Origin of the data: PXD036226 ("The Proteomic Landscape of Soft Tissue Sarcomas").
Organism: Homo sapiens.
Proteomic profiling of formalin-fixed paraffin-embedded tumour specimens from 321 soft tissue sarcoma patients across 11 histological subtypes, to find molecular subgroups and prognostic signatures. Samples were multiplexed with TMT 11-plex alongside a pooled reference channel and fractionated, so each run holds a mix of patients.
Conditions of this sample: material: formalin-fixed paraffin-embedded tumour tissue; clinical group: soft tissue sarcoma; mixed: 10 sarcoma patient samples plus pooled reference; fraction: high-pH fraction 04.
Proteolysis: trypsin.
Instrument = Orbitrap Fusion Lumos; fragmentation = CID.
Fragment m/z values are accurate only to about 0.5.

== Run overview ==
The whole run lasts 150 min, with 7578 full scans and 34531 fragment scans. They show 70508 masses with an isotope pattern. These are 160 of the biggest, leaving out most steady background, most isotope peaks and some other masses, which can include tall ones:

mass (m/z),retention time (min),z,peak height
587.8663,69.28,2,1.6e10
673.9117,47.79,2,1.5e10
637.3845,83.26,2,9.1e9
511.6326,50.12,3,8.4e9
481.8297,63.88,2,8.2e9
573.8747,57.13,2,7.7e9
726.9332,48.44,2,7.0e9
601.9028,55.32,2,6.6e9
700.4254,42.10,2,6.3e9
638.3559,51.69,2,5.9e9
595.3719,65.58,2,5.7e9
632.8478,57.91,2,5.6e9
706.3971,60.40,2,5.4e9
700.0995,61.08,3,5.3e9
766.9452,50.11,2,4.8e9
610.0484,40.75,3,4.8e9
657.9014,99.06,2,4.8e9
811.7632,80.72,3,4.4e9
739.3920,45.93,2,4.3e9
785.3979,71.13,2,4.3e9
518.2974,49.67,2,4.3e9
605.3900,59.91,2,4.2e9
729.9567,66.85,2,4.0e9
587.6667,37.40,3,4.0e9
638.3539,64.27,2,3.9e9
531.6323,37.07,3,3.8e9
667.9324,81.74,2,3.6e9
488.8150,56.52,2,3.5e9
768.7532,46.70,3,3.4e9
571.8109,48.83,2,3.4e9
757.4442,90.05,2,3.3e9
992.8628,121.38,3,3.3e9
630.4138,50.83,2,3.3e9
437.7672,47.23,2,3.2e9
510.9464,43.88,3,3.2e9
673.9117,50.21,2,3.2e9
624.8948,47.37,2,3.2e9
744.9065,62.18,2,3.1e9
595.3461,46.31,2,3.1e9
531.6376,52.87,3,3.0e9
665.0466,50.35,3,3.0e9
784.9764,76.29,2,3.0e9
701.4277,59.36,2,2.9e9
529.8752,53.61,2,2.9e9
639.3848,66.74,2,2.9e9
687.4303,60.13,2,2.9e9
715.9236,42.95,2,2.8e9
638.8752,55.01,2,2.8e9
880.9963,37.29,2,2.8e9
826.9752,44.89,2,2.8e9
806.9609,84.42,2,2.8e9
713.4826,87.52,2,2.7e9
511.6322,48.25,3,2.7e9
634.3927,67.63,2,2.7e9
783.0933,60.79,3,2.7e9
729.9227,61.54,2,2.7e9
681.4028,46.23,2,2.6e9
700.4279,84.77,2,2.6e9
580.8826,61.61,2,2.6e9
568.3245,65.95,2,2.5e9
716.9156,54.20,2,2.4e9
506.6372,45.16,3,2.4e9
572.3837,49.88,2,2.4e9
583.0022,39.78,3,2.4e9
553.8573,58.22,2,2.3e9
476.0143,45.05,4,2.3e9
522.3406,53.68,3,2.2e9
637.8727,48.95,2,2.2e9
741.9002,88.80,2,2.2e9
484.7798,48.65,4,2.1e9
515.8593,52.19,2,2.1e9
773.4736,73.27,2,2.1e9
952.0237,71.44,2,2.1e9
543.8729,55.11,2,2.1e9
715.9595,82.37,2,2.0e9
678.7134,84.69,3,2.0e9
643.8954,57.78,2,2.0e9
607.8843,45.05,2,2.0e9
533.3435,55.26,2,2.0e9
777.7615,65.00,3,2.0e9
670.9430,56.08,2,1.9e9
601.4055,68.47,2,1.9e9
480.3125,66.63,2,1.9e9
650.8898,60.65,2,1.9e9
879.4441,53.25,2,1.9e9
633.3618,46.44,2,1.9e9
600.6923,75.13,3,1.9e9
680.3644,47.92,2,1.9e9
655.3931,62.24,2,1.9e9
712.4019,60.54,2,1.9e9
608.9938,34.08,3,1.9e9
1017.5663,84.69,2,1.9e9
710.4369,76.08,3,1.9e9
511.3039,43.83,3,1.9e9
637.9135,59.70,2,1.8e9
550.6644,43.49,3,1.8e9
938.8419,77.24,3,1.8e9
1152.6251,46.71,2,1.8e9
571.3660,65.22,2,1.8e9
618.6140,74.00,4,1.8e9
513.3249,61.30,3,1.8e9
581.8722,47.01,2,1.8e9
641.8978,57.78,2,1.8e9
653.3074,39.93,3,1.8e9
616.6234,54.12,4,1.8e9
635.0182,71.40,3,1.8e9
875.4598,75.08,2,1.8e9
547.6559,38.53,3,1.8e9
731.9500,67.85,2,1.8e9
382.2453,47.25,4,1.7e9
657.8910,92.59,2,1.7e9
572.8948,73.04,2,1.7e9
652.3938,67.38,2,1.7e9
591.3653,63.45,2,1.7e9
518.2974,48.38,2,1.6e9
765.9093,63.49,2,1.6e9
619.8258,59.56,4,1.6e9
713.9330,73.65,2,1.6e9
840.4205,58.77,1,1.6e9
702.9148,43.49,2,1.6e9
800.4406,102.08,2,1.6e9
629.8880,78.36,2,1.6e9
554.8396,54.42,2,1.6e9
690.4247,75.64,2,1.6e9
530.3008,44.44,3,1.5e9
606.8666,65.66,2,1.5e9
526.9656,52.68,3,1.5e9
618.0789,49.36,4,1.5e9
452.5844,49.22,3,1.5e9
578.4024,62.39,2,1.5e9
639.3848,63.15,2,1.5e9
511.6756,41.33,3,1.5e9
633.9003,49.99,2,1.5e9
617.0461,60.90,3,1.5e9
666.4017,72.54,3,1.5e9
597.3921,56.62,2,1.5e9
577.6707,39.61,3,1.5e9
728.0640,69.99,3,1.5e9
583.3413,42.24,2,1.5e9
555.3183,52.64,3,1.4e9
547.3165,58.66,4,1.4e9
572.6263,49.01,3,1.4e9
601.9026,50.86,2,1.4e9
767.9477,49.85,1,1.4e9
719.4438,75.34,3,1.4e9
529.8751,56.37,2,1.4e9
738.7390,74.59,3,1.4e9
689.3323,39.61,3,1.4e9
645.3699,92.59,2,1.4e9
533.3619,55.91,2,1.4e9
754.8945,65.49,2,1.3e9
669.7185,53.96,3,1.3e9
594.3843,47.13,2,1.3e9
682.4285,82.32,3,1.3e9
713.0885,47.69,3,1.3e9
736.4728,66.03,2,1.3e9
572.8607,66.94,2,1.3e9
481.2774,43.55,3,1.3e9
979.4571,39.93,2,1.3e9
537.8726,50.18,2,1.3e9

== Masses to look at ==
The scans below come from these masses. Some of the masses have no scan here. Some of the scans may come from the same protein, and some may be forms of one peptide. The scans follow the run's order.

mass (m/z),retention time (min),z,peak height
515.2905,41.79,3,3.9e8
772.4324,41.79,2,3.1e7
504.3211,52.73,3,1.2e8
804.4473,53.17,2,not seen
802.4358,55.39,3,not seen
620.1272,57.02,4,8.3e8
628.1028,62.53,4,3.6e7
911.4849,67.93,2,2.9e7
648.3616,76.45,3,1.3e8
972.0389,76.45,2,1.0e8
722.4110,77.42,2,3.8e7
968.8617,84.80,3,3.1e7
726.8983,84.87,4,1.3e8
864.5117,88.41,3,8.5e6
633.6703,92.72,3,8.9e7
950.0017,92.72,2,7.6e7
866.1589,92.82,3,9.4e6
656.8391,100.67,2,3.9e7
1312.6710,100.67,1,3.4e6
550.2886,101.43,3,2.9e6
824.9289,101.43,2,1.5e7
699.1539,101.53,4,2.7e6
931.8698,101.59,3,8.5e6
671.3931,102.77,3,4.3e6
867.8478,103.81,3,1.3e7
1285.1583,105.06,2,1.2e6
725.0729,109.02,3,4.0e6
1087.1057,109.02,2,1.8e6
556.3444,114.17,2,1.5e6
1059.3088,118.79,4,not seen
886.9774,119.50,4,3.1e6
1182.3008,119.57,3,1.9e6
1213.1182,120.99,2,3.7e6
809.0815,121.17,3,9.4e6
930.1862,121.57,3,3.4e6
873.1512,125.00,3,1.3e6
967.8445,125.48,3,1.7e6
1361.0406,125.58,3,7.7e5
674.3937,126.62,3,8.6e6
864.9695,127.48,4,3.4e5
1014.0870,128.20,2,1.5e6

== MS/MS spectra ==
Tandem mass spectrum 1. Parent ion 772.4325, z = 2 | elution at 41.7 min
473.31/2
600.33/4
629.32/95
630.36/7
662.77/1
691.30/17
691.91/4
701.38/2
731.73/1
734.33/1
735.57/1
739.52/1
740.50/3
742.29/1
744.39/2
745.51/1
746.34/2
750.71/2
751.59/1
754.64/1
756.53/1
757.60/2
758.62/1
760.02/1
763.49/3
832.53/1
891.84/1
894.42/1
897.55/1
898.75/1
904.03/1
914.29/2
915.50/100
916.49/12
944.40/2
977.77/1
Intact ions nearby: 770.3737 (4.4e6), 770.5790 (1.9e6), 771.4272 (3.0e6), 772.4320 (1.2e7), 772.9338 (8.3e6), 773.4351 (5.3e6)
Peptide: [+229.1629]-RVDTVDPPYPR 0.90
From: Vitronectin (VTN, P04004)
Assignments: 600.33 (b3), 629.32 (y5), 630.36 (y5 isotope), 701.38 (b4), 763.49 (parent-H2O++), 915.50 (b6), 916.49 (b6 isotope), 944.40 (y8)

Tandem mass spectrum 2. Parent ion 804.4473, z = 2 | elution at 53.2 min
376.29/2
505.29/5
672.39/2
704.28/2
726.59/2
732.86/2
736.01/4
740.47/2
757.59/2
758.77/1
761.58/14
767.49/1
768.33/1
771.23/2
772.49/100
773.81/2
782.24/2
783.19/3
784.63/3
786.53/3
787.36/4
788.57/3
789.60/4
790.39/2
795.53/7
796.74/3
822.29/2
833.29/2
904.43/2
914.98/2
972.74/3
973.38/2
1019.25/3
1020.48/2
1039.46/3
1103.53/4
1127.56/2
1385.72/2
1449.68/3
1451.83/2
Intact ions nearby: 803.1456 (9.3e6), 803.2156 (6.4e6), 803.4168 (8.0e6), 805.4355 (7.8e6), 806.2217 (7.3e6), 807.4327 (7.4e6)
Peptide: [+229.1629]-VM[+15.9949]IGENVDEK[+229.1629] 0.45
From: Carbamoyl-phosphate synthase [ammonia], mitochondrial (CPS1, P31327), if the peptide is right
Assignments: 376.29 (y1), 505.29 (y2), 757.59 (b5-H2O), 795.53 (parent-H2O++), 1103.53 (b8)

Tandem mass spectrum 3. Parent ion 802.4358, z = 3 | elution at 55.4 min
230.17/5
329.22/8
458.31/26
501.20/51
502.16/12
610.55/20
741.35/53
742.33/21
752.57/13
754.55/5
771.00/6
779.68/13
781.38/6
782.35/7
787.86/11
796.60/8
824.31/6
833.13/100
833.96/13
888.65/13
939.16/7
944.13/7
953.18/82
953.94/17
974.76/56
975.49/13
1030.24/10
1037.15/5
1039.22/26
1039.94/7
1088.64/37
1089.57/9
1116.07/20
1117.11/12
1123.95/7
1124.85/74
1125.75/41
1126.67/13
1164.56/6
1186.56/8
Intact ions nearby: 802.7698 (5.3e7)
Peptide: [+229.1629]-VEPADASGTE[+14.0157]K[+229.1629]AFEPATGR 0.25; or [+229.1629]-VEPADASGTEK[+229.1629]AFE[+14.0157]PATGR 0.10
The site of the modification is ambiguous.
From: 4-trimethylaminobutyraldehyde dehydrogenase (ALDH9A1, P49189), if the peptide is right
Assignments, taking the likeliest candidate: 329.22 (b1), 458.31 (b2), 501.20 (y5), 502.16 (y5 isotope), 741.35 (b5), 742.33 (b5 isotope), 779.68 (b11++), 796.60 (parent-H2O+++), 833.13 (y14++), 888.65 (b13++), 944.13 (b14-H2O++), 953.18 (b14++), 974.76 (y17++), 1030.24 (y18-H2O++), 1037.15 (b16++), 1039.22 (y18++), 1116.07 (b18++)

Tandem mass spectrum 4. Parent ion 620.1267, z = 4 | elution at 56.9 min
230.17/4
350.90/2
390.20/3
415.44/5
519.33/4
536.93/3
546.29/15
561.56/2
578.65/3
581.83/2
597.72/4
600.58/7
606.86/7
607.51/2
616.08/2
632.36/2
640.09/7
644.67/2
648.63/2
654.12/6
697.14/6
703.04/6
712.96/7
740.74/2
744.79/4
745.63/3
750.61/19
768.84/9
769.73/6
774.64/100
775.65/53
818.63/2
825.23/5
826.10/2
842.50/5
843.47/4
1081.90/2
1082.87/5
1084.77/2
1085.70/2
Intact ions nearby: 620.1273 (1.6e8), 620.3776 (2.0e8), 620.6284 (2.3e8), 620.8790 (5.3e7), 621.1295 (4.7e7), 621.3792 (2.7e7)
Peptide: no peptide assigned

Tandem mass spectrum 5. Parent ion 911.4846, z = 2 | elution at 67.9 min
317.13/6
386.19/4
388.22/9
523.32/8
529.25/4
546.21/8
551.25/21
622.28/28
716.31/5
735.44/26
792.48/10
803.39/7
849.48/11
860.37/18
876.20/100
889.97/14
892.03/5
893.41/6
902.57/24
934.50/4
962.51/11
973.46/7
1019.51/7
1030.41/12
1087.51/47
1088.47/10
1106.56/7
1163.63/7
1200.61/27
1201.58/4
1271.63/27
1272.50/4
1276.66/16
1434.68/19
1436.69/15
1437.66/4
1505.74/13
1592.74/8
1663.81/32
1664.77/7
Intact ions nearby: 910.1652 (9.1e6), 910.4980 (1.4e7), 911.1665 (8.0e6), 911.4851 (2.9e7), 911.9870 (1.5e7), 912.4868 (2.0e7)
Peptide: [+229.1629]-SAYALGGLGSGIC[+57.0215]PNR 0.99
From: Carbamoyl-phosphate synthase [ammonia], mitochondrial (CPS1, P31327)
Assignments: 317.13 (b1), 386.19 (y3), 388.22 (b2), 523.32 (a3), 529.25 (y4-NH3), 546.21 (y4), 551.25 (b3), 622.28 (b4), 716.31 (y6), 735.44 (b5), 792.48 (b6), 803.39 (y7), 849.48 (b7), 860.37 (y8), 902.57 (parent-H2O++), 934.50 (a8), 962.51 (b8), 973.46 (y9), 1019.51 (b9), 1030.41 (y10), 1087.51 (y11), 1088.47 (y11 isotope), 1106.56 (b10), 1163.63 (b11), 1200.61 (y12), 1201.58 (y12 isotope), 1271.63 (y13), 1272.50 (y13 isotope), 1276.66 (b12), 1434.68 (y14), 1436.69 (b13), 1437.66 (b13 isotope), 1505.74 (y15)

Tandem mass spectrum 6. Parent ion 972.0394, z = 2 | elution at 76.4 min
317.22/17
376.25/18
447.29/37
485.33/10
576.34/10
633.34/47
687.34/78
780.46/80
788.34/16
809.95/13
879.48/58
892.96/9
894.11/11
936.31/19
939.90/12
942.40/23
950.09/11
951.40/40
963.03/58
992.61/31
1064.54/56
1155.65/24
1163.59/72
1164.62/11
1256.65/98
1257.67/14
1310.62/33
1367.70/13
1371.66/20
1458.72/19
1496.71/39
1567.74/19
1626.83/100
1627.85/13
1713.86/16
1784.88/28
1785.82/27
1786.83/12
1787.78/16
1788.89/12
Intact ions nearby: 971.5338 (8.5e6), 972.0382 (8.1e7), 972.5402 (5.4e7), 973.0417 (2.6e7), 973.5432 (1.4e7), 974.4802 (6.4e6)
Peptide: [+229.1629]-SPASDTYIVFGEAK[+229.1629] 0.99
From: Nascent polypeptide-associated complex subunit alpha (NACA, Q13765)
Assignments: 317.22 (b1), 376.25 (y1), 447.29 (y2), 485.33 (b3), 576.34 (y3), 633.34 (y4), 687.34 (b5), 780.46 (y5), 788.34 (b6), 879.48 (y6), 951.40 (b7), 963.03 (parent-H2O++), 992.61 (y7), 1064.54 (b8), 1155.65 (y8), 1163.59 (b9), 1164.62 (b9 isotope), 1256.65 (y9), 1257.67 (y9 isotope), 1310.62 (b10), 1367.70 (b11), 1371.66 (y10), 1458.72 (y11), 1496.71 (b12), 1567.74 (b13), 1626.83 (y13), 1627.85 (y13 isotope)

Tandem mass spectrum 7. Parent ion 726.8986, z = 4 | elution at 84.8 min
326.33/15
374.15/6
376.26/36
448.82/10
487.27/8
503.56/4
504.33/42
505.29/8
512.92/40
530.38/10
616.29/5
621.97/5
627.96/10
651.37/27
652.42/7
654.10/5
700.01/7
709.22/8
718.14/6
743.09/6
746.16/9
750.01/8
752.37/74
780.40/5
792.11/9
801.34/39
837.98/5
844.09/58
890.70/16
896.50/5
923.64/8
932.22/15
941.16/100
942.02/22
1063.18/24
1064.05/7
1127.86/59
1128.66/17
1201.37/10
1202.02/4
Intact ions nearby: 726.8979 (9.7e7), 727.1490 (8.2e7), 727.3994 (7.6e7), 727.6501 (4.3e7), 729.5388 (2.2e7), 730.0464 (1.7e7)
Peptide: [+229.1629]-LHEATDYPWRPALTPFEFQK[+229.1629] 0.90
From: Laminin subunit gamma-1 (LAMC1, P11047)
Assignments: 326.33 (y3++), 376.26 (y1), 448.82 (b6++), 487.27 (y2-NH3), 504.33 (y2), 505.29 (y2 isotope), 512.92 (y6++), 530.38 (b7++), 616.29 (y13+++), 627.96 (b14+++), 651.37 (y3), 750.01 (b10++), 752.37 (b17+++), 780.40 (y4), 801.34 (b18+++), 844.09 (b19+++), 890.70 (b13++), 896.50 (b6), 923.64 (y13++), 932.22 (b14-H2O++), 941.16 (b14++), 1127.86 (b17++), 1201.37 (b18++)

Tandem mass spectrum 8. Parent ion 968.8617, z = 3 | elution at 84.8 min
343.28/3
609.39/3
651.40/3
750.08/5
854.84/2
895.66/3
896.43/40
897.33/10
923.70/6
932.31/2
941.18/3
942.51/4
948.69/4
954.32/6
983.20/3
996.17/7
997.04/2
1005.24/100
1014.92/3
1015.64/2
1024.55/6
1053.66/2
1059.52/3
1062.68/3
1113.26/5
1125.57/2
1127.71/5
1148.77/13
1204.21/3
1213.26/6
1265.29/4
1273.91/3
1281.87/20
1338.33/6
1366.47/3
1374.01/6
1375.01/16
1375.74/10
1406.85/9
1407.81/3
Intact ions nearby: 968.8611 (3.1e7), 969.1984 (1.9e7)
The same neutral mass as scan 7, in a different charge state and at about the same time. Recurring here: scan 7's b6, b10++, b14++, b17++, y3 and y13++.
Peptide: [+229.1629]-LHEATDYPWRPALTPFEFQK[+229.1629] 0.99
From: Laminin subunit gamma-1 (LAMC1, P11047)
Assignments: 343.28 (b1), 609.39 (b3), 651.40 (y3), 750.08 (b10++), 896.43 (b6), 897.33 (b6 isotope), 923.70 (y13++), 941.18 (b14++), 996.17 (y14-H2O++), 1005.24 (y14++), 1024.55 (y6), 1053.66 (y15-H2O++), 1059.52 (b7), 1062.68 (y15++), 1113.26 (y16++), 1125.57 (y7), 1127.71 (b17++), 1148.77 (y17++), 1204.21 (y18-H2O++), 1213.26 (y18++), 1265.29 (b19++), 1281.87 (y19++), 1406.85 (y10), 1407.81 (y10 isotope)

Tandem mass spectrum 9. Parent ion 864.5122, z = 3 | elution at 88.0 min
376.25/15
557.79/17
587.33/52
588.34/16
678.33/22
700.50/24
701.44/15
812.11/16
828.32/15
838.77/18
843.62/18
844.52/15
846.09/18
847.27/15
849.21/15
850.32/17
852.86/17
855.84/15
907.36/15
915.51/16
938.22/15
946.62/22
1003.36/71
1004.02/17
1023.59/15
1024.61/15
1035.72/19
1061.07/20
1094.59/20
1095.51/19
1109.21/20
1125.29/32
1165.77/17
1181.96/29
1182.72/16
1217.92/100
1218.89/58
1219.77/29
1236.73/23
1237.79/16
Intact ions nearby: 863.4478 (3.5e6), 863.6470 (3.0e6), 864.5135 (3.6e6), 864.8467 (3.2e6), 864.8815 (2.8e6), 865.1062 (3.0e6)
Peptide: [+229.1629]-IEDLSQQAQLAAAE[+14.0157]K[+229.1629]FK[+229.1629] 0.85
From: Nascent polypeptide-associated complex subunit alpha (NACA, Q13765)
Assignments: 376.25 (y1), 557.79 (b8++), 587.33 (b3), 588.34 (b3 isotope), 678.33 (b10++), 700.50 (b4), 915.51 (b6), 946.62 (y13++), 1003.36 (y14++), 1023.59 (y4), 1061.07 (y15++), 1094.59 (y5), 1125.29 (y16++), 1165.77 (y6), 1236.73 (y7), 1237.79 (y7 isotope)

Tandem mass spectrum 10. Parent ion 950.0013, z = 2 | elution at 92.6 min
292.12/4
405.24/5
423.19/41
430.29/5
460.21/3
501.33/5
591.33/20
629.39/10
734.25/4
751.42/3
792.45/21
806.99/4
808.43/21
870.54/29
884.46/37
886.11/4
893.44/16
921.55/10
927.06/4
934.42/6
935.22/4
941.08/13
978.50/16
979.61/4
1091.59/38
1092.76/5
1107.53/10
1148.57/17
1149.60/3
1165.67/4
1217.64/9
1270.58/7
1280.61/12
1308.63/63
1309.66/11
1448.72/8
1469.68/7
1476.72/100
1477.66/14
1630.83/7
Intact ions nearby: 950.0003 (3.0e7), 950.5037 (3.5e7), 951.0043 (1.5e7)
Peptide: [+229.1629]-SIAQYWLGC[+57.0215]PAPGHL 0.99
From: Vitronectin (VTN, P04004)
Assignments: 405.24 (y4-H2O), 423.19 (y4), 430.29 (b2), 501.33 (b3), 591.33 (y6), 629.39 (b4), 751.42 (y7), 792.45 (b5), 808.43 (y8), 884.46 (b14++), 921.55 (y9), 941.08 (parent-H2O++), 978.50 (b6), 979.61 (b6 isotope), 1091.59 (b7), 1092.76 (b7 isotope), 1107.53 (y10), 1148.57 (b8), 1149.60 (b8 isotope), 1270.58 (y11), 1280.61 (a9), 1308.63 (b9), 1309.66 (b9 isotope), 1448.72 (a11), 1469.68 (y13), 1476.72 (b11), 1477.66 (b11 isotope), 1630.83 (b13)

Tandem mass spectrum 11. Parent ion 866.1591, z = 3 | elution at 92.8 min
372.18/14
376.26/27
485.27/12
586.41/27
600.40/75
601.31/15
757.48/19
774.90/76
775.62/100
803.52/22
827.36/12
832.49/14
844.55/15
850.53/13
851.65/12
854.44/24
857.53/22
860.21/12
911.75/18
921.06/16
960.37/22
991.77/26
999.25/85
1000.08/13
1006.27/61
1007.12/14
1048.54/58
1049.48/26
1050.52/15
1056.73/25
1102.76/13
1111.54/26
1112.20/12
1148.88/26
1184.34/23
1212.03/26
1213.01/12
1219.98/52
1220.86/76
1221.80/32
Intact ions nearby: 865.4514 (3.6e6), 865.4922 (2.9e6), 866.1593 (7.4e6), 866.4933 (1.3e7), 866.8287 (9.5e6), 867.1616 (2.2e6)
Peptide: [+229.1629]-AAIDWFDGK[+229.1629]E[+14.0157]FSGNPIK[+229.1629] 0.85
From: RNA-binding protein FUS (FUS, P35637)
Assignments: 372.18 (b2), 376.26 (y1), 485.27 (b3), 586.41 (y3), 600.40 (b4), 601.31 (b4 isotope), 757.48 (y5), 774.90 (y10++), 803.52 (b10++), 832.49 (y11++), 844.55 (y6), 860.21 (parent-H2O+++), 999.25 (y13++), 1006.27 (b14++), 1048.54 (b7), 1049.48 (b7 isotope), 1056.73 (y14++), 1111.54 (b16++), 1148.88 (y16++)

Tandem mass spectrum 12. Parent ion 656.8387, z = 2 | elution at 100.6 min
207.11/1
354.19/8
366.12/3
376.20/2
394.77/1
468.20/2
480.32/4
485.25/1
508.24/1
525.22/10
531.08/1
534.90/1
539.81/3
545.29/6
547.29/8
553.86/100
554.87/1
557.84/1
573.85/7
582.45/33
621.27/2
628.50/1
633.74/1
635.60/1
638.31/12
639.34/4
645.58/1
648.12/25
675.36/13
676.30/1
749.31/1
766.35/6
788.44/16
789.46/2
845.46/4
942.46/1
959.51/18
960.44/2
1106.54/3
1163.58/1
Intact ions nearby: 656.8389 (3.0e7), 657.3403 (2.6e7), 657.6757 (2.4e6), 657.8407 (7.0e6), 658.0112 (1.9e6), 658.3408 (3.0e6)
Peptide: [+229.1629]-MSVQLGNFGM 0.99
From: Asporin (ASPN, Q9BXN1)
Assignments: 207.11 (y2), 354.19 (y3), 468.20 (y4), 525.22 (y5), 547.29 (b3), 621.27 (y6-NH3), 638.31 (y6), 639.34 (y6 isotope), 648.12 (parent-H2O++), 675.36 (b4), 676.30 (b4 isotope), 766.35 (y7), 788.44 (b5), 789.46 (b5 isotope), 845.46 (b6), 959.51 (b7), 960.44 (b7 isotope), 1106.54 (b8), 1163.58 (b9)

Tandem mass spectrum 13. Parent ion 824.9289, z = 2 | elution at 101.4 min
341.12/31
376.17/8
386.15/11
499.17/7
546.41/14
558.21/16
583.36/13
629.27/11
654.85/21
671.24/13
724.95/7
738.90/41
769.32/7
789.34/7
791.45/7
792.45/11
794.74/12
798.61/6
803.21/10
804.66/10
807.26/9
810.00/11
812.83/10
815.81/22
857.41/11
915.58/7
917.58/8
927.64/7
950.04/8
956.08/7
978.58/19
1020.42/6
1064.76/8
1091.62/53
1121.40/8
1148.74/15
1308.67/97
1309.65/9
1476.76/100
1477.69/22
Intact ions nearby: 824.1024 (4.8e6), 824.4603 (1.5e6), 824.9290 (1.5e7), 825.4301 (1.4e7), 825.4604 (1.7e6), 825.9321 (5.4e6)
Relative to scan 10, the neutral mass is about 250.14 Da lighter. The peaks in common include scan 10's b4, b5, b6, b7, b8, b9 and b11. Shifted by that mass: scan 10's y6 to 341.12 (y4 here), y8 to 558.21 (y6 here), y9 to 671.24 (y7 here), y10 to 857.41 (y8 here), y11 to 1020.42 (y9 here).
Peptide: [+229.1629]-SIAQYWLGC[+57.0215]PAPG 0.99
From: Vitronectin (VTN, P04004)
Assignments: 341.12 (y4), 558.21 (y6), 629.27 (b4), 671.24 (y7), 792.45 (b5), 815.81 (parent-H2O++), 857.41 (y8), 978.58 (b6), 1020.42 (y9), 1091.62 (b7), 1148.74 (b8), 1308.67 (b9), 1309.65 (b9 isotope), 1476.76 (b11), 1477.69 (b11 isotope)

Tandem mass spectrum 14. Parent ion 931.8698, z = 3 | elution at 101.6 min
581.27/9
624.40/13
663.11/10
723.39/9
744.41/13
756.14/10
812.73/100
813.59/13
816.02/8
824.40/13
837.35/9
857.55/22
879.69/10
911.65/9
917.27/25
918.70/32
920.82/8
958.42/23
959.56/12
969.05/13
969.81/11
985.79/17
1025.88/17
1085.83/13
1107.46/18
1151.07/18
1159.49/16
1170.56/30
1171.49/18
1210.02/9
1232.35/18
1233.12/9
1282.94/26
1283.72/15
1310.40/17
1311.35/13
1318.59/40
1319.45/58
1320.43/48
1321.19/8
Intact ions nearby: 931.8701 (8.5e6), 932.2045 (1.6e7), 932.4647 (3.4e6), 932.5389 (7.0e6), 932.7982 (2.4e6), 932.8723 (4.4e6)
Peptide: [+229.1629]-TYSYLTPDLWK[+229.1629]E[+14.0157]TVFTK[+229.1629] 0.90
From: Small ribosomal subunit protein uS5 (RPS2, P15880)
Assignments: 581.27 (b3), 624.40 (y3), 663.11 (y7++), 723.39 (y4), 744.41 (b4), 756.14 (y8++), 812.73 (y9++), 824.40 (y5), 857.55 (b5), 918.70 (y11++), 958.42 (b6), 959.56 (b6 isotope), 969.05 (y12++), 985.79 (b12++), 1025.88 (y13++), 1085.83 (b14++), 1107.46 (y14++), 1159.49 (b15++), 1170.56 (b8), 1171.49 (b8 isotope), 1210.02 (b16++), 1232.35 (y16++)

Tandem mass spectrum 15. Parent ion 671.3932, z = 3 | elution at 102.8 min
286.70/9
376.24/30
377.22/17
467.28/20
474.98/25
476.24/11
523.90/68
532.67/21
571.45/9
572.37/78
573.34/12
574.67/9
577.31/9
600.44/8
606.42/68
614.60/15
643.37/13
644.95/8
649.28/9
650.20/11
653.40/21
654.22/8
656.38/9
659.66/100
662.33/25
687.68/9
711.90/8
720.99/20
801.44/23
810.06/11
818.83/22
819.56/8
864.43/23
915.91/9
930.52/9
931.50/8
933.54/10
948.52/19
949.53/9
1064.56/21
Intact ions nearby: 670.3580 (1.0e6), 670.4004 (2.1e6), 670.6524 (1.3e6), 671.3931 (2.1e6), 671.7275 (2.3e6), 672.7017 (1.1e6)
Peptide: [+229.1629]-SLYSAISLFNN[+0.9840]PVK[+229.1629] 0.80; or [+229.1629]-SLYSAISLFN[+0.9840]NPVK[+229.1629] 0.15
The site of the modification is ambiguous.
From: Asporin (ASPN, Q9BXN1)
Assignments, taking the likeliest candidate: 286.70 (y3++), 376.24 (y1), 467.28 (b7-H2O++), 474.98 (y6++), 476.24 (b7++), 523.90 (b8-H2O++), 532.67 (b8++), 572.37 (y3), 573.34 (y3 isotope), 574.67 (y8++), 606.42 (b9++), 662.33 (b4-H2O), 711.90 (b11-H2O++), 720.99 (b11++), 801.44 (y5), 810.06 (b13-H2O++), 818.83 (b13++), 864.43 (b6), 930.52 (y6-H2O), 933.54 (b7-H2O), 948.52 (y6), 949.53 (y6 isotope), 1064.56 (b8)

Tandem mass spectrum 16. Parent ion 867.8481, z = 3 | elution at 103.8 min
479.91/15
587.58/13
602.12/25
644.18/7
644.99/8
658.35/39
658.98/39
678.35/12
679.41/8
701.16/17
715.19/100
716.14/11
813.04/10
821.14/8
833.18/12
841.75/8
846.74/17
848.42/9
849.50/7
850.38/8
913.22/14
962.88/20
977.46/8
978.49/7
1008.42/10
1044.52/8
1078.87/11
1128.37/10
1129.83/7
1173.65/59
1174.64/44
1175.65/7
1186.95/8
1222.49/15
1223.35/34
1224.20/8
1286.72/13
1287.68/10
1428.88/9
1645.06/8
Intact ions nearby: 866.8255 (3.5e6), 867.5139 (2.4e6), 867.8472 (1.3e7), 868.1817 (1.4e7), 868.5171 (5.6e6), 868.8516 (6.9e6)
Peptide: [+229.1629]-DLE[+14.0157]K[+229.1629]PFLLPVEAVYSVPGR 0.45; or [+229.1629]-D[+14.0157]LEK[+229.1629]PFLLPVEAVYSVPGR 0.40
The site of the modification is ambiguous.
From: Elongation factor Tu, mitochondrial (TUFM, P49411)
Assignments, taking the likeliest candidate: 479.91 (b4++), 587.58 (y11++), 602.12 (b6++), 644.18 (y12++), 658.35 (b7++), 678.35 (y6), 715.19 (b8++), 813.04 (b10++), 848.42 (y8), 913.22 (b12++), 962.88 (b13++), 977.46 (y9), 1044.52 (b14++), 1078.87 (b15-H2O++), 1128.37 (b16-H2O++), 1173.65 (y11), 1174.64 (y11 isotope), 1286.72 (y12), 1287.68 (y12 isotope), 1428.88 (b8)

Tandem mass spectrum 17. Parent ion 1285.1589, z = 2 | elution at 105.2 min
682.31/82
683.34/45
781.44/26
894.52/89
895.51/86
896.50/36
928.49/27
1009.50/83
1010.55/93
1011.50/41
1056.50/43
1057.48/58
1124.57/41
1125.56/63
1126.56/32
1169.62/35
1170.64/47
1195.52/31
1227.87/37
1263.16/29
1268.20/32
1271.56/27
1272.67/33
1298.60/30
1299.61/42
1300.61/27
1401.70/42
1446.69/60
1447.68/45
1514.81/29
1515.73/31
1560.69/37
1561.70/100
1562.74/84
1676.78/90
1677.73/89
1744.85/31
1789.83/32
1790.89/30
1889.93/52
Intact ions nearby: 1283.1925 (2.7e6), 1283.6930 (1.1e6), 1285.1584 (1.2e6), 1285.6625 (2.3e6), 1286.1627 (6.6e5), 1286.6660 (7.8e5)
Peptide: [+229.1629]-SSYDVFQLEFN[+0.9840]DGAYNIK[+229.1629] 0.90; or [+229.1629]-SSYDVFQLEFNDGAYN[+0.9840]IK[+229.1629] 0.05
The site of the modification is ambiguous.
From: Fascin (FSCN1, Q16658)
Assignments, taking the likeliest candidate: 682.31 (b4), 683.34 (b4 isotope), 781.44 (b5), 894.52 (y6), 928.49 (b6), 1009.50 (y7), 1056.50 (b7), 1124.57 (y8), 1169.62 (b8), 1271.56 (y9), 1298.60 (b9), 1560.69 (b11)

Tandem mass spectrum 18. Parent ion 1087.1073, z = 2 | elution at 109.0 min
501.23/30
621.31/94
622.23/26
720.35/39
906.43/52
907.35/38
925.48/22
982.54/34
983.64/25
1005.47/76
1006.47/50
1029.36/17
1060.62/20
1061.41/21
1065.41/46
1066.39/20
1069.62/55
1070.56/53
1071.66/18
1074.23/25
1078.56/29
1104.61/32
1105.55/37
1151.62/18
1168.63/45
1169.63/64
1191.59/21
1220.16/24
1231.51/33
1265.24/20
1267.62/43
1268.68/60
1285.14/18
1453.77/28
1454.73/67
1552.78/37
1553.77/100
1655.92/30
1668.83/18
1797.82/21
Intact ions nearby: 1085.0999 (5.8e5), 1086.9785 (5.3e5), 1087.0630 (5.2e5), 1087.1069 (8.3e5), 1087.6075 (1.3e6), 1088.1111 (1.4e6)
Peptide: [+229.1629]-FEDVWVVSGPLTLPQTR 0.99
From: Nuclease EXOG, mitochondrial (EXOG, Q9Y2C4)
Assignments: 501.23 (y4), 621.31 (b3), 622.23 (b3 isotope), 720.35 (b4), 906.43 (b5), 907.35 (b5 isotope), 925.48 (y8), 982.54 (y9), 983.64 (y9 isotope), 1005.47 (b6), 1006.47 (b6 isotope), 1069.62 (y10), 1104.61 (b7), 1151.62 (y11-NH3), 1168.63 (y11), 1191.59 (b8), 1267.62 (y12), 1453.77 (y13), 1552.78 (y14)

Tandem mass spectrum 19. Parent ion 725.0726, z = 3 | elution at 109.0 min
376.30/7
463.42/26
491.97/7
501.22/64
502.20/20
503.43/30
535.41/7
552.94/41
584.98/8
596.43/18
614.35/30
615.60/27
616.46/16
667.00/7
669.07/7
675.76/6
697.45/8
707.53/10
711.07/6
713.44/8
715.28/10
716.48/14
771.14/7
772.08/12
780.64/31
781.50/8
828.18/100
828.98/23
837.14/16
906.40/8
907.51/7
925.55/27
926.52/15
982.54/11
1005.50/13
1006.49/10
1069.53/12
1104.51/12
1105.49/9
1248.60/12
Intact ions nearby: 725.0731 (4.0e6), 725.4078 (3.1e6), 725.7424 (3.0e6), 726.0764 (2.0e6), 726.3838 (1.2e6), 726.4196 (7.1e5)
Same neutral mass as scan 18, at another charge and at about the same time. Shared peaks include that scan's b5, b6, b7, y4, y8, y9 and y10.
Peptide: [+229.1629]-FEDVWVVSGPLTLPQTR 0.99
From: Nuclease EXOG, mitochondrial (EXOG, Q9Y2C4)
Assignments: 463.42 (y8++), 491.97 (y9++), 501.22 (y4), 502.20 (y4 isotope), 503.43 (b6++), 535.41 (y10++), 552.94 (b7++), 584.98 (y11++), 596.43 (b8++), 614.35 (y5), 697.45 (y6-H2O), 715.28 (y6), 780.64 (b12++), 828.18 (b13-H2O++), 837.14 (b13++), 906.40 (b5), 925.55 (y8), 926.52 (y8 isotope), 982.54 (y9), 1005.50 (b6), 1006.49 (b6 isotope), 1069.53 (y10), 1104.51 (b7), 1105.49 (b7 isotope), 1248.60 (b9)

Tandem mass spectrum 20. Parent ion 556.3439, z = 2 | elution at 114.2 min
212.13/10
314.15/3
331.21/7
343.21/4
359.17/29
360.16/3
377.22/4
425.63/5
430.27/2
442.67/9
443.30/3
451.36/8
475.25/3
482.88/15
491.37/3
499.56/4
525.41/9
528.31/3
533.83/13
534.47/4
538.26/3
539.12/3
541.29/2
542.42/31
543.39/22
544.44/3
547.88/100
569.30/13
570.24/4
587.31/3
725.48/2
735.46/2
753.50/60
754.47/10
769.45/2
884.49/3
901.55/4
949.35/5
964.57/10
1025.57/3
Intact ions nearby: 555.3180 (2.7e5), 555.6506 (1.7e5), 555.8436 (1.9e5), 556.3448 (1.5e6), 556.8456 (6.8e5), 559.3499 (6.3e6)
Peptide: [+229.1629]-EIPAIPSR 0.55
From: Keratocan (KERA, O60938), if the peptide is right
Assignments: 331.21 (a1), 359.17 (y3 or b1), 377.22 (y7++), 525.41 (y5-H2O), 541.29 (a3), 569.30 (b3), 570.24 (b3 isotope), 725.48 (a5), 753.50 (y7), 754.47 (y7 isotope)

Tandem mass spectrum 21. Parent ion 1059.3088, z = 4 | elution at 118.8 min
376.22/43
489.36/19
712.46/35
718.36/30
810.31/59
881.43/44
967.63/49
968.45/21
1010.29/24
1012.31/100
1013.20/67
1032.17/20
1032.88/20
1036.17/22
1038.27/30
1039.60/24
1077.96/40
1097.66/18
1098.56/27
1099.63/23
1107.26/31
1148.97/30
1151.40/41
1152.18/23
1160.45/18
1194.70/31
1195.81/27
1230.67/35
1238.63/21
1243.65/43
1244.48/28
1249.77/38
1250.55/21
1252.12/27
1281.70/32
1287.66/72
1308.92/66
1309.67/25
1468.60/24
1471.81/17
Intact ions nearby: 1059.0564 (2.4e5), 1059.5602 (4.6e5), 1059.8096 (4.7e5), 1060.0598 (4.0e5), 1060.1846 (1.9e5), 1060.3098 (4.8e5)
Peptide: [+229.1629]-APISNP[+15.9949]GMSEAGNFGGNSFMPAN[+0.9840]GLTVAQNQVLNLIK[+229.1629] 0.70; or [+229.1629]-APISNPGM[+15.9949]SEAGNFGGNSFMPAN[+0.9840]GLTVAQNQVLNLIK[+229.1629] 0.10
The site of the modification is ambiguous.
From: Replication protein A 32 kDa subunit (RPA2, P15927), if the peptide is right
Assignments, taking the likeliest candidate: 376.22 (y1), 489.36 (y2), 712.46 (b5), 967.63 (b18++), 1012.31 (y17++), 1032.17 (b19-H2O++), 1039.60 (y7-NH3), 1077.96 (y18++), 1097.66 (b20-H2O++), 1151.40 (y19++), 1194.70 (y20++), 1252.12 (y21++), 1308.92 (y23++), 1468.60 (b28++ or y11), 1471.81 (b13)

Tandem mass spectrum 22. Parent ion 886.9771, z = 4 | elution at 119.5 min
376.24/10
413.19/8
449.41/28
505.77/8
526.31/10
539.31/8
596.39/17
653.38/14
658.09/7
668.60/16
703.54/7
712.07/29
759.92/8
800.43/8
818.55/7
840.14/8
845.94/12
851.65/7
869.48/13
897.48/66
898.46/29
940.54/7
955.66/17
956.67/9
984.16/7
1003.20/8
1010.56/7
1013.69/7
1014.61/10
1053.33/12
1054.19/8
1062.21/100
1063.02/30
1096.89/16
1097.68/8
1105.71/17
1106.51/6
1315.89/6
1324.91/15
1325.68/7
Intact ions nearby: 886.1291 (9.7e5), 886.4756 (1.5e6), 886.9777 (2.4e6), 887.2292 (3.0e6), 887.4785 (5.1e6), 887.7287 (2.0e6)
Peptide: [+229.1629]-VVAELQAGTC[+57.0215]FINNYNVSPVELPFGGYK[+229.1629] 0.99
From: 4-trimethylaminobutyraldehyde dehydrogenase (ALDH9A1, P49189)
Assignments: 376.24 (y1), 449.41 (y6++), 505.77 (y7++), 539.31 (y2), 596.39 (y3), 653.38 (y4), 668.60 (y10++), 712.07 (y11++), 759.92 (b12++), 800.43 (y5), 818.55 (y13++), 851.65 (b6-H2O), 869.48 (b6), 897.48 (y6), 898.46 (y6 isotope), 940.54 (b7), 955.66 (b15++), 1010.56 (y7), 1062.21 (b17++), 1105.71 (b18++), 1315.89 (b22-H2O++), 1324.91 (b22++)

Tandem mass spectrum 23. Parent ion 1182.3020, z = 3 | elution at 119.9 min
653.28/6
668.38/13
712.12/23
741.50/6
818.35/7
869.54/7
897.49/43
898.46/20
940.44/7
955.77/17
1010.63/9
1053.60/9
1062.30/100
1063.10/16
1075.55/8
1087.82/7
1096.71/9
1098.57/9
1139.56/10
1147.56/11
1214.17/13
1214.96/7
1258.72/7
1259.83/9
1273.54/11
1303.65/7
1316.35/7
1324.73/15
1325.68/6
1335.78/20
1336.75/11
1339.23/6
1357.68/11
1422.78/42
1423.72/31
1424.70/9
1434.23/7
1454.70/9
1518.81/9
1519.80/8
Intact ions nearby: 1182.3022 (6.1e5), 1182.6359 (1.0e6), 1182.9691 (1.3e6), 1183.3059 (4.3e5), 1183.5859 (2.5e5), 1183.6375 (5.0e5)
The same neutral mass as scan 22, at another charge and at about the same time. The peaks in common include scan 22's b17++, b22++, y4, y6, y7, y10++, y11++ and y13++.
Peptide: [+229.1629]-VVAELQAGTC[+57.0215]FINNYNVSPVELPFGGYK[+229.1629] 0.90
From: 4-trimethylaminobutyraldehyde dehydrogenase (ALDH9A1, P49189)
Assignments: 653.28 (y4), 668.38 (y10++), 712.12 (y11++), 741.50 (b5), 818.35 (y13++), 869.54 (b6), 897.49 (y6), 898.46 (y6 isotope), 940.44 (b7), 955.77 (b15++), 1010.63 (y7), 1062.30 (b17++), 1096.71 (b18-H2O++), 1098.57 (b9), 1139.56 (y8), 1258.72 (b10), 1324.73 (b22++), 1335.78 (y10), 1336.75 (y10 isotope), 1422.78 (y11), 1423.72 (y11 isotope), 1518.81 (b12), 1519.80 (b12 isotope)

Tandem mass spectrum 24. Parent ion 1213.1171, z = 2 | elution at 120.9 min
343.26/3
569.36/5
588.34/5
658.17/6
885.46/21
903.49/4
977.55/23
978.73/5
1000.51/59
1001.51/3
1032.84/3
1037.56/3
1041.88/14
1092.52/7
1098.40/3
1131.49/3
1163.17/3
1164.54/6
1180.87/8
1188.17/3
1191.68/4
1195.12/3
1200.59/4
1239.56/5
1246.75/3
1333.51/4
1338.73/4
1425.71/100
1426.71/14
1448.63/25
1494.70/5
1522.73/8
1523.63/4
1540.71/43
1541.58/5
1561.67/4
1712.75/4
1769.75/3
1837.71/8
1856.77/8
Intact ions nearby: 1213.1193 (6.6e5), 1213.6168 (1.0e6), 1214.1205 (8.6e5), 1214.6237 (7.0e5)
Peptide: [+229.1629]-IPESGGDN[+0.9840]SVFDIFELTGAAR 0.99
From: Thrombospondin-1 (THBS1, P07996)
Assignments: 343.26 (b1), 569.36 (b3), 588.34 (y6), 885.46 (b7), 977.55 (y9), 978.73 (y9 isotope), 1000.51 (b8), 1001.51 (b8 isotope), 1041.88 (y20++), 1092.52 (y10), 1239.56 (y11), 1333.51 (b11), 1338.73 (y12), 1425.71 (y13), 1426.71 (y13 isotope), 1448.63 (b12), 1522.73 (y14-H2O), 1540.71 (y14), 1541.58 (y14 isotope), 1561.67 (b13), 1712.75 (y16), 1769.75 (y17), 1837.71 (b15), 1856.77 (y18)

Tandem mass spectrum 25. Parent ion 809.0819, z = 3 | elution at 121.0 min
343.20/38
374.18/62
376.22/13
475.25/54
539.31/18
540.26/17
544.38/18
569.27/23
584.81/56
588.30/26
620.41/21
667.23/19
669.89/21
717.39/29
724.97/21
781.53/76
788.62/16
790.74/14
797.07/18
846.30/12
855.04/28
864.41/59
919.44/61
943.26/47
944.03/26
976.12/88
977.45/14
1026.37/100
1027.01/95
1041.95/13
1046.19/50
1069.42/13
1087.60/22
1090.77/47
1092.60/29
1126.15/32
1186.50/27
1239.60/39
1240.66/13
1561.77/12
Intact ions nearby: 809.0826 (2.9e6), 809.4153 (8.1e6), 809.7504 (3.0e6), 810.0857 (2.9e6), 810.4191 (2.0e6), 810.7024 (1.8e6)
Same neutral mass as scan 24, at another charge and at about the same time. Shared peaks include that scan's b1, b3, b13, y6, y9, y10, y11 and y20++.
Peptide: [+229.1629]-IPESGGDN[+0.9840]SVFDIFELTGAAR 0.90
From: Thrombospondin-1 (THBS1, P07996)
Assignments: 343.20 (b1), 374.18 (y4), 475.25 (y5), 544.38 (b9++), 569.27 (b3), 584.81 (b10-H2O++), 588.30 (y6), 620.41 (y11++), 667.23 (b11++), 669.89 (y12++), 717.39 (y7), 724.97 (b12++), 781.53 (b13++), 855.04 (b14++), 864.41 (y8), 919.44 (b15++), 976.12 (b16++), 977.45 (y9), 1026.37 (b17++), 1041.95 (y20++), 1046.19 (b18-H2O++), 1069.42 (b9-H2O), 1087.60 (b9), 1090.77 (b19++), 1092.60 (y10), 1126.15 (b20++), 1186.50 (b10), 1239.60 (y11), 1240.66 (y11 isotope), 1561.77 (b13)

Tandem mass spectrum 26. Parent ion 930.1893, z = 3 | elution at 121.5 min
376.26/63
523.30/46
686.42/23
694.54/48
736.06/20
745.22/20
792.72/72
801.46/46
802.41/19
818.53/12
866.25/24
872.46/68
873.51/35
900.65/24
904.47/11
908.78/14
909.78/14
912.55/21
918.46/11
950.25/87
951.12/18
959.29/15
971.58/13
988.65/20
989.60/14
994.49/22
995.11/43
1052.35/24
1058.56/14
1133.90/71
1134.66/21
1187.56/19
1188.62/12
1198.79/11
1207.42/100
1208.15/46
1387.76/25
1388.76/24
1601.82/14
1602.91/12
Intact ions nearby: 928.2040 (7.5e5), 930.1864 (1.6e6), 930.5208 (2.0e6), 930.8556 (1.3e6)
Peptide: [+229.1629]-TIFVQGLGENVTIESVADYFK[+229.1629] 0.99
From: RNA-binding protein FUS (FUS, P35637)
Assignments: 376.26 (y1), 523.30 (y2), 686.42 (y3), 694.54 (b11++), 736.06 (b12-H2O++), 745.22 (b12++), 792.72 (b13-H2O++), 801.46 (y4), 802.41 (y4 isotope), 818.53 (b5), 866.25 (b14++), 872.46 (y5), 873.51 (y5 isotope), 900.65 (b15-H2O++), 950.25 (b16-H2O++), 959.29 (b16++), 971.58 (y6 or b7-NH3), 988.65 (b7), 989.60 (b7 isotope), 994.49 (b17++), 1052.35 (b18++), 1058.56 (y7), 1133.90 (b19++), 1187.56 (y8), 1188.62 (y8 isotope), 1207.42 (b20++), 1387.76 (b11), 1388.76 (b11 isotope), 1601.82 (b13), 1602.91 (b13 isotope)

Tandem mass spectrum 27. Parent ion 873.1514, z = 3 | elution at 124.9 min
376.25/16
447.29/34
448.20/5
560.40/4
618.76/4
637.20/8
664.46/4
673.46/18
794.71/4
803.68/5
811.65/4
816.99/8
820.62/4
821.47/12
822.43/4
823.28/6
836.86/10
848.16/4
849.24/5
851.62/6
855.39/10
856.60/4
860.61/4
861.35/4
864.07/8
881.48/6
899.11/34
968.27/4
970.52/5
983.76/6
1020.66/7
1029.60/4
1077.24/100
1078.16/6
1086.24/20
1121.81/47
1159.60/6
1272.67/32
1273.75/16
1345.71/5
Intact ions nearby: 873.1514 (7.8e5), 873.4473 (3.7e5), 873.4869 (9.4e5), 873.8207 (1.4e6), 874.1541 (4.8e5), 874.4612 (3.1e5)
Peptide: [+229.1629]-FIFPFDYLPAEQVC[+57.0215]TIAK[+229.1629] 0.99
From: Dysferlin (DYSF, O75923)
Assignments: 376.25 (y1), 447.29 (y2), 448.20 (y2 isotope), 560.40 (y3), 664.46 (y10-H2O++), 673.46 (y10++), 811.65 (y12++), 821.47 (y5), 822.43 (y5 isotope), 881.48 (b5), 899.11 (b13++), 1020.66 (b15-H2O++), 1029.60 (b15++), 1077.24 (b16-H2O++), 1086.24 (b16++), 1121.81 (b17++), 1272.67 (b8), 1273.75 (b8 isotope), 1345.71 (y10)

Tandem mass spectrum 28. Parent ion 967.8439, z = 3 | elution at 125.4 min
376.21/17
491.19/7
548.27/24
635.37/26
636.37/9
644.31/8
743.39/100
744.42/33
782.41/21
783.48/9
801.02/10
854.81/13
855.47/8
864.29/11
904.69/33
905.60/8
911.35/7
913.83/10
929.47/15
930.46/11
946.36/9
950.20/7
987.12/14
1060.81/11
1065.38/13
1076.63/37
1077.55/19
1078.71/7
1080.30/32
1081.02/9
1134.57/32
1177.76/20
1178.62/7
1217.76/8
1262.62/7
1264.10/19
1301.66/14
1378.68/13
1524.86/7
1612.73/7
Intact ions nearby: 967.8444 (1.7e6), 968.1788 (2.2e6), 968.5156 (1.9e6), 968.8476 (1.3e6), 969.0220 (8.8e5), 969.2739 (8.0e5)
Peptide: [+229.1629]-DWLVPATC[+57.0215]EPIQSVFFFSGDK[+229.1629] 0.99
From: Vitronectin (VTN, P04004)
Assignments: 376.21 (y1), 491.19 (y2), 548.27 (y3), 635.37 (y4), 636.37 (y4 isotope), 644.31 (b3), 743.39 (b4), 744.42 (b4 isotope), 782.41 (y5), 783.48 (y5 isotope), 801.02 (y12++), 864.29 (b13++), 904.69 (b14-H2O++), 913.83 (b14++), 929.47 (y6), 930.46 (y6 isotope), 987.12 (b15++ or y15-H2O++), 1060.81 (b16++), 1076.63 (y7), 1077.55 (y7 isotope), 1080.30 (y17++), 1134.57 (b17++), 1177.76 (b18++), 1262.62 (y9), 1264.10 (b20++), 1301.66 (b9)

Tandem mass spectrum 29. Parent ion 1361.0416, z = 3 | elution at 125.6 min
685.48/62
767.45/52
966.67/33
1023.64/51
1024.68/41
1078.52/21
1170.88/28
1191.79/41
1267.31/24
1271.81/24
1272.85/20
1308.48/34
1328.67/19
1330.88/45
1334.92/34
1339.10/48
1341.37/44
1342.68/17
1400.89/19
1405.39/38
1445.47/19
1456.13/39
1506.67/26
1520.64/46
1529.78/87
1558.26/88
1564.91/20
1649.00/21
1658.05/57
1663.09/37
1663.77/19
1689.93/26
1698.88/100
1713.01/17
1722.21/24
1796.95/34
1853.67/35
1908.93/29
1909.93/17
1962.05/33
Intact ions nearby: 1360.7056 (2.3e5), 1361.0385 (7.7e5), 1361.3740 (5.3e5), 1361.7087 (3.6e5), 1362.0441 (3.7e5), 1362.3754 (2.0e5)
Peptide: [+229.1629]-NFFEPTLLC[+57.0215]N[+0.9840]VTQDMLC[+57.0215]THEETFGPLAPVIK[+229.1629] 0.55; or [+229.1629]-NFFEPTLLC[+57.0215]NVTQ[+0.9840]DMLC[+57.0215]THEETFGPLAPVIK[+229.1629] 0.35
From: Succinate-semialdehyde dehydrogenase, mitochondrial (ALDH5A1, P51649)
Assignments, taking the likeliest candidate: 685.48 (y4), 767.45 (b4), 966.67 (y7), 1023.64 (y8), 1024.68 (y8 isotope), 1078.52 (b7), 1170.88 (y9), 1191.79 (b8), 1271.81 (y10), 1272.85 (y10 isotope), 1308.48 (y21++), 1341.37 (b20++), 1400.89 (y11), 1405.39 (b21++), 1445.47 (y23++), 1456.13 (b22++), 1529.78 (y12 or b23++), 1558.26 (b24++), 1658.05 (y27++), 1663.09 (b26++), 1689.93 (b27-H2O++), 1698.88 (b27++), 1722.21 (y28++), 1796.95 (b29++), 1853.67 (b30++)

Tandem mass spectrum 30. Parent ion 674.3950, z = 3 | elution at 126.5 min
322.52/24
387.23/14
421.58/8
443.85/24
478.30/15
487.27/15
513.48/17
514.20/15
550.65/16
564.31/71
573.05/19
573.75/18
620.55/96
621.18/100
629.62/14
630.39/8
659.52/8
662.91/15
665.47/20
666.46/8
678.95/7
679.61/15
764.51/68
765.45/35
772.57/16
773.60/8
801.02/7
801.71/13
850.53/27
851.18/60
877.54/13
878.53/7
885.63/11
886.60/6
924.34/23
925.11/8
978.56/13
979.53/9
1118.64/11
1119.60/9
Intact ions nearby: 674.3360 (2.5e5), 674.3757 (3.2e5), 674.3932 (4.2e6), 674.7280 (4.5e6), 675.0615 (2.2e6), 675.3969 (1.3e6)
Peptide: [+229.1629]-TISQLLSATLVDEVFR 0.99
From: Replication protein A 32 kDa subunit (RPA2, P15927)
Assignments: 322.52 (y2), 421.58 (y3), 513.48 (b3-H2O or b8-H2O++), 564.31 (b9-H2O++), 573.05 (b9++), 620.55 (b10-H2O++), 629.62 (b10++), 659.52 (b4), 665.47 (y5), 666.46 (y5 isotope), 678.95 (b11++), 764.51 (y6), 765.45 (y6 isotope), 772.57 (b5), 773.60 (b5 isotope), 801.02 (b13++), 850.53 (b14++), 877.54 (y7), 878.53 (y7 isotope), 885.63 (b6), 886.60 (b6 isotope), 924.34 (b15++), 978.56 (y8), 979.53 (y8 isotope)

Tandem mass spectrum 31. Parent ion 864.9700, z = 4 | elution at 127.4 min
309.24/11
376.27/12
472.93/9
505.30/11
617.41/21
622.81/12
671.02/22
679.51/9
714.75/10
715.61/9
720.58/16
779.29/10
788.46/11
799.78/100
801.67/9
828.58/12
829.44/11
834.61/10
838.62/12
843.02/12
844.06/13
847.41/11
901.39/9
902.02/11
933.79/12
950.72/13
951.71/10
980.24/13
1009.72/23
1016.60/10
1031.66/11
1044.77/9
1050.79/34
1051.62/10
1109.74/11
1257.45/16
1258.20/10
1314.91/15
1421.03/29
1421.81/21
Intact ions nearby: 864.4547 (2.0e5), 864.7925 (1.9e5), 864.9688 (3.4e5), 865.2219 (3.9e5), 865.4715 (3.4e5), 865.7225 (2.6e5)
Peptide: [+42.0106]-MEGAK[+229.1629]PTLQLVYQAVQALYHDPDPSGK[+229.1629] 0.99
From: Transportin-3 (TNPO3, Q9Y5L0)
Assignments: 309.24 (y4++), 376.27 (y1), 472.93 (y7++), 617.41 (y4), 622.81 (y9++), 671.02 (b10++), 679.51 (y10++), 720.58 (b11++), 788.46 (b5), 828.58 (y13++), 838.62 (b20+++), 901.39 (b14++), 980.24 (b24+++), 1009.72 (y16++ or y23+++), 1050.79 (b17++), 1257.45 (b20++), 1314.91 (b21++), 1421.03 (b23++)

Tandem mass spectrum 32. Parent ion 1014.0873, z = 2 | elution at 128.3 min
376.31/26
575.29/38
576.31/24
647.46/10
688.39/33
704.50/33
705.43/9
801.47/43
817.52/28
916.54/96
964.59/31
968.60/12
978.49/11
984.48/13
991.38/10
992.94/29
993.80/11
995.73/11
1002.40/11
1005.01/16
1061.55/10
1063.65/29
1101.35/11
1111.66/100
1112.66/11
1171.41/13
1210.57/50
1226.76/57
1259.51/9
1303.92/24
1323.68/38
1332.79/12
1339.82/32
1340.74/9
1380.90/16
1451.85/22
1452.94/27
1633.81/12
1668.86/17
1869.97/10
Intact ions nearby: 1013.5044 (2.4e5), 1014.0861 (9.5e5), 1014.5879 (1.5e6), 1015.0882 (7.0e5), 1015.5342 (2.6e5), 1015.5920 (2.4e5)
Peptide: [+229.1629]-ESEIIDFFLGASLK[+229.1629] 0.99
From: Small ribosomal subunit protein uS5 (RPS2, P15880)
Assignments: 376.31 (y1), 575.29 (b3), 647.46 (y4), 688.39 (b4), 704.50 (y5), 705.43 (y5 isotope), 801.47 (b5), 817.52 (y6), 916.54 (b6), 964.59 (y7), 1005.01 (parent-H2O++), 1063.65 (b7), 1111.66 (y8), 1112.66 (y8 isotope), 1210.57 (b8), 1226.76 (y9), 1323.68 (b9), 1339.82 (y10), 1340.74 (y10 isotope), 1380.90 (b10), 1451.85 (b11), 1452.94 (y11), 1633.81 (b13-H2O), 1668.86 (y13)

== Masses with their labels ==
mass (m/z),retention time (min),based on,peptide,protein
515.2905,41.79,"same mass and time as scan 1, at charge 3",[+229.1629]-RVDTVDPPYPR,VTN
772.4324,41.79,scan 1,[+229.1629]-RVDTVDPPYPR,VTN
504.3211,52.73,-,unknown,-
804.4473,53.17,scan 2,[+229.1629]-VM[+15.9949]IGENVDEK[+229.1629] (only a guess),"CPS1, if the peptide is right"
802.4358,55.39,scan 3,[+229.1629]-VEPADASGTE[+14.0157]K[+229.1629]AFEPATGR (only a guess),"ALDH9A1, if the peptide is right"
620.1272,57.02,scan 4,unknown,-
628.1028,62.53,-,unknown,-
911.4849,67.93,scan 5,[+229.1629]-SAYALGGLGSGIC[+57.0215]PNR,CPS1
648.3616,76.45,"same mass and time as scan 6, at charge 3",[+229.1629]-SPASDTYIVFGEAK[+229.1629],NACA
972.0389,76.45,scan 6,[+229.1629]-SPASDTYIVFGEAK[+229.1629],NACA
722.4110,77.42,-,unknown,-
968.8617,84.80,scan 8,[+229.1629]-LHEATDYPWRPALTPFEFQK[+229.1629],LAMC1
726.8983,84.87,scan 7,[+229.1629]-LHEATDYPWRPALTPFEFQK[+229.1629],LAMC1
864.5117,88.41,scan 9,[+229.1629]-IEDLSQQAQLAAAE[+14.0157]K[+229.1629]FK[+229.1629],NACA
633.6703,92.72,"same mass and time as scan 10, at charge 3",[+229.1629]-SIAQYWLGC[+57.0215]PAPGHL,VTN
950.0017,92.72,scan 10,[+229.1629]-SIAQYWLGC[+57.0215]PAPGHL,VTN
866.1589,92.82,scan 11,[+229.1629]-AAIDWFDGK[+229.1629]E[+14.0157]FSGNPIK[+229.1629],FUS
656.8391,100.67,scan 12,[+229.1629]-MSVQLGNFGM,ASPN
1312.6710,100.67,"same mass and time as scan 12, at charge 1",[+229.1629]-MSVQLGNFGM,ASPN
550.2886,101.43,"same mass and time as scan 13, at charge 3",[+229.1629]-SIAQYWLGC[+57.0215]PAPG,VTN
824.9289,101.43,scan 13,[+229.1629]-SIAQYWLGC[+57.0215]PAPG,VTN
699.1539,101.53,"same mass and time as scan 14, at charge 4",[+229.1629]-TYSYLTPDLWK[+229.1629]E[+14.0157]TVFTK[+229.1629],RPS2
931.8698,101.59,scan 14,[+229.1629]-TYSYLTPDLWK[+229.1629]E[+14.0157]TVFTK[+229.1629],RPS2
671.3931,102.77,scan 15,[+229.1629]-SLYSAISLFNN[+0.9840]PVK[+229.1629] (site uncertain),ASPN
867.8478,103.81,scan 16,[+229.1629]-DLE[+14.0157]K[+229.1629]PFLLPVEAVYSVPGR (site uncertain),TUFM
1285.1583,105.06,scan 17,[+229.1629]-SSYDVFQLEFN[+0.9840]DGAYNIK[+229.1629] (site uncertain),FSCN1
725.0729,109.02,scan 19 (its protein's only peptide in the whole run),[+229.1629]-FEDVWVVSGPLTLPQTR,EXOG (rests on one peptide)
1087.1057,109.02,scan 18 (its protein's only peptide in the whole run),[+229.1629]-FEDVWVVSGPLTLPQTR,EXOG (rests on one peptide)
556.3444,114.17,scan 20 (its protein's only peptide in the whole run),[+229.1629]-EIPAIPSR (uncertain),"KERA, if the peptide is right (rests on one peptide)"
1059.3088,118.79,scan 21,[+229.1629]-APISNP[+15.9949]GMSEAGNFGGNSFMPAN[+0.9840]GLTVAQNQVLNLIK[+229.1629] (uncertain),"RPA2, if the peptide is right"
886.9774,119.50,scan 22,[+229.1629]-VVAELQAGTC[+57.0215]FINNYNVSPVELPFGGYK[+229.1629],ALDH9A1
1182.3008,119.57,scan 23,[+229.1629]-VVAELQAGTC[+57.0215]FINNYNVSPVELPFGGYK[+229.1629],ALDH9A1
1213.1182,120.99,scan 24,[+229.1629]-IPESGGDN[+0.9840]SVFDIFELTGAAR,THBS1
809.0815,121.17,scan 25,[+229.1629]-IPESGGDN[+0.9840]SVFDIFELTGAAR,THBS1
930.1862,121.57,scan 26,[+229.1629]-TIFVQGLGENVTIESVADYFK[+229.1629],FUS
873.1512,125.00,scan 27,[+229.1629]-FIFPFDYLPAEQVC[+57.0215]TIAK[+229.1629],DYSF
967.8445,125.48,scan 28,[+229.1629]-DWLVPATC[+57.0215]EPIQSVFFFSGDK[+229.1629],VTN
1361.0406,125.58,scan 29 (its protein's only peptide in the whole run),[+229.1629]-NFFEPTLLC[+57.0215]N[+0.9840]VTQDMLC[+57.0215]THEETFGPLAPVIK[+229.1629] (uncertain),ALDH5A1 (rests on one peptide)
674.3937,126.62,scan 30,[+229.1629]-TISQLLSATLVDEVFR,RPA2
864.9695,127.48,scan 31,[+42.0106]-MEGAK[+229.1629]PTLQLVYQAVQALYHDPDPSGK[+229.1629],TNPO3
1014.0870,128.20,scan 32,[+229.1629]-ESEIIDFFLGASLK[+229.1629],RPS2

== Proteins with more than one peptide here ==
- Scans 1, 10, 13 and 28: 4 peptides of Vitronectin (VTN, P04004). These scans cover residues 423-443 and 453-478 of its 478 residues.
- Scans 6 and 9: 2 peptides of Nascent polypeptide-associated complex subunit alpha (NACA, Q13765). These scans cover residues 114-144 of its 215 residues.
- Scans 11 and 26: 2 peptides of RNA-binding protein FUS (FUS, P35637). These scans cover residues 286-306 and 349-365 of its 526 residues.
- Scans 12 and 15: 2 peptides of Asporin (ASPN, Q9BXN1). These scans cover residues 342-355 and 371-380 of its 380 residues.
- Scans 14 and 32: 2 peptides of Small ribosomal subunit protein uS5 (RPS2, P15880). These scans cover residues 90-103 and 247-263 of its 293 residues.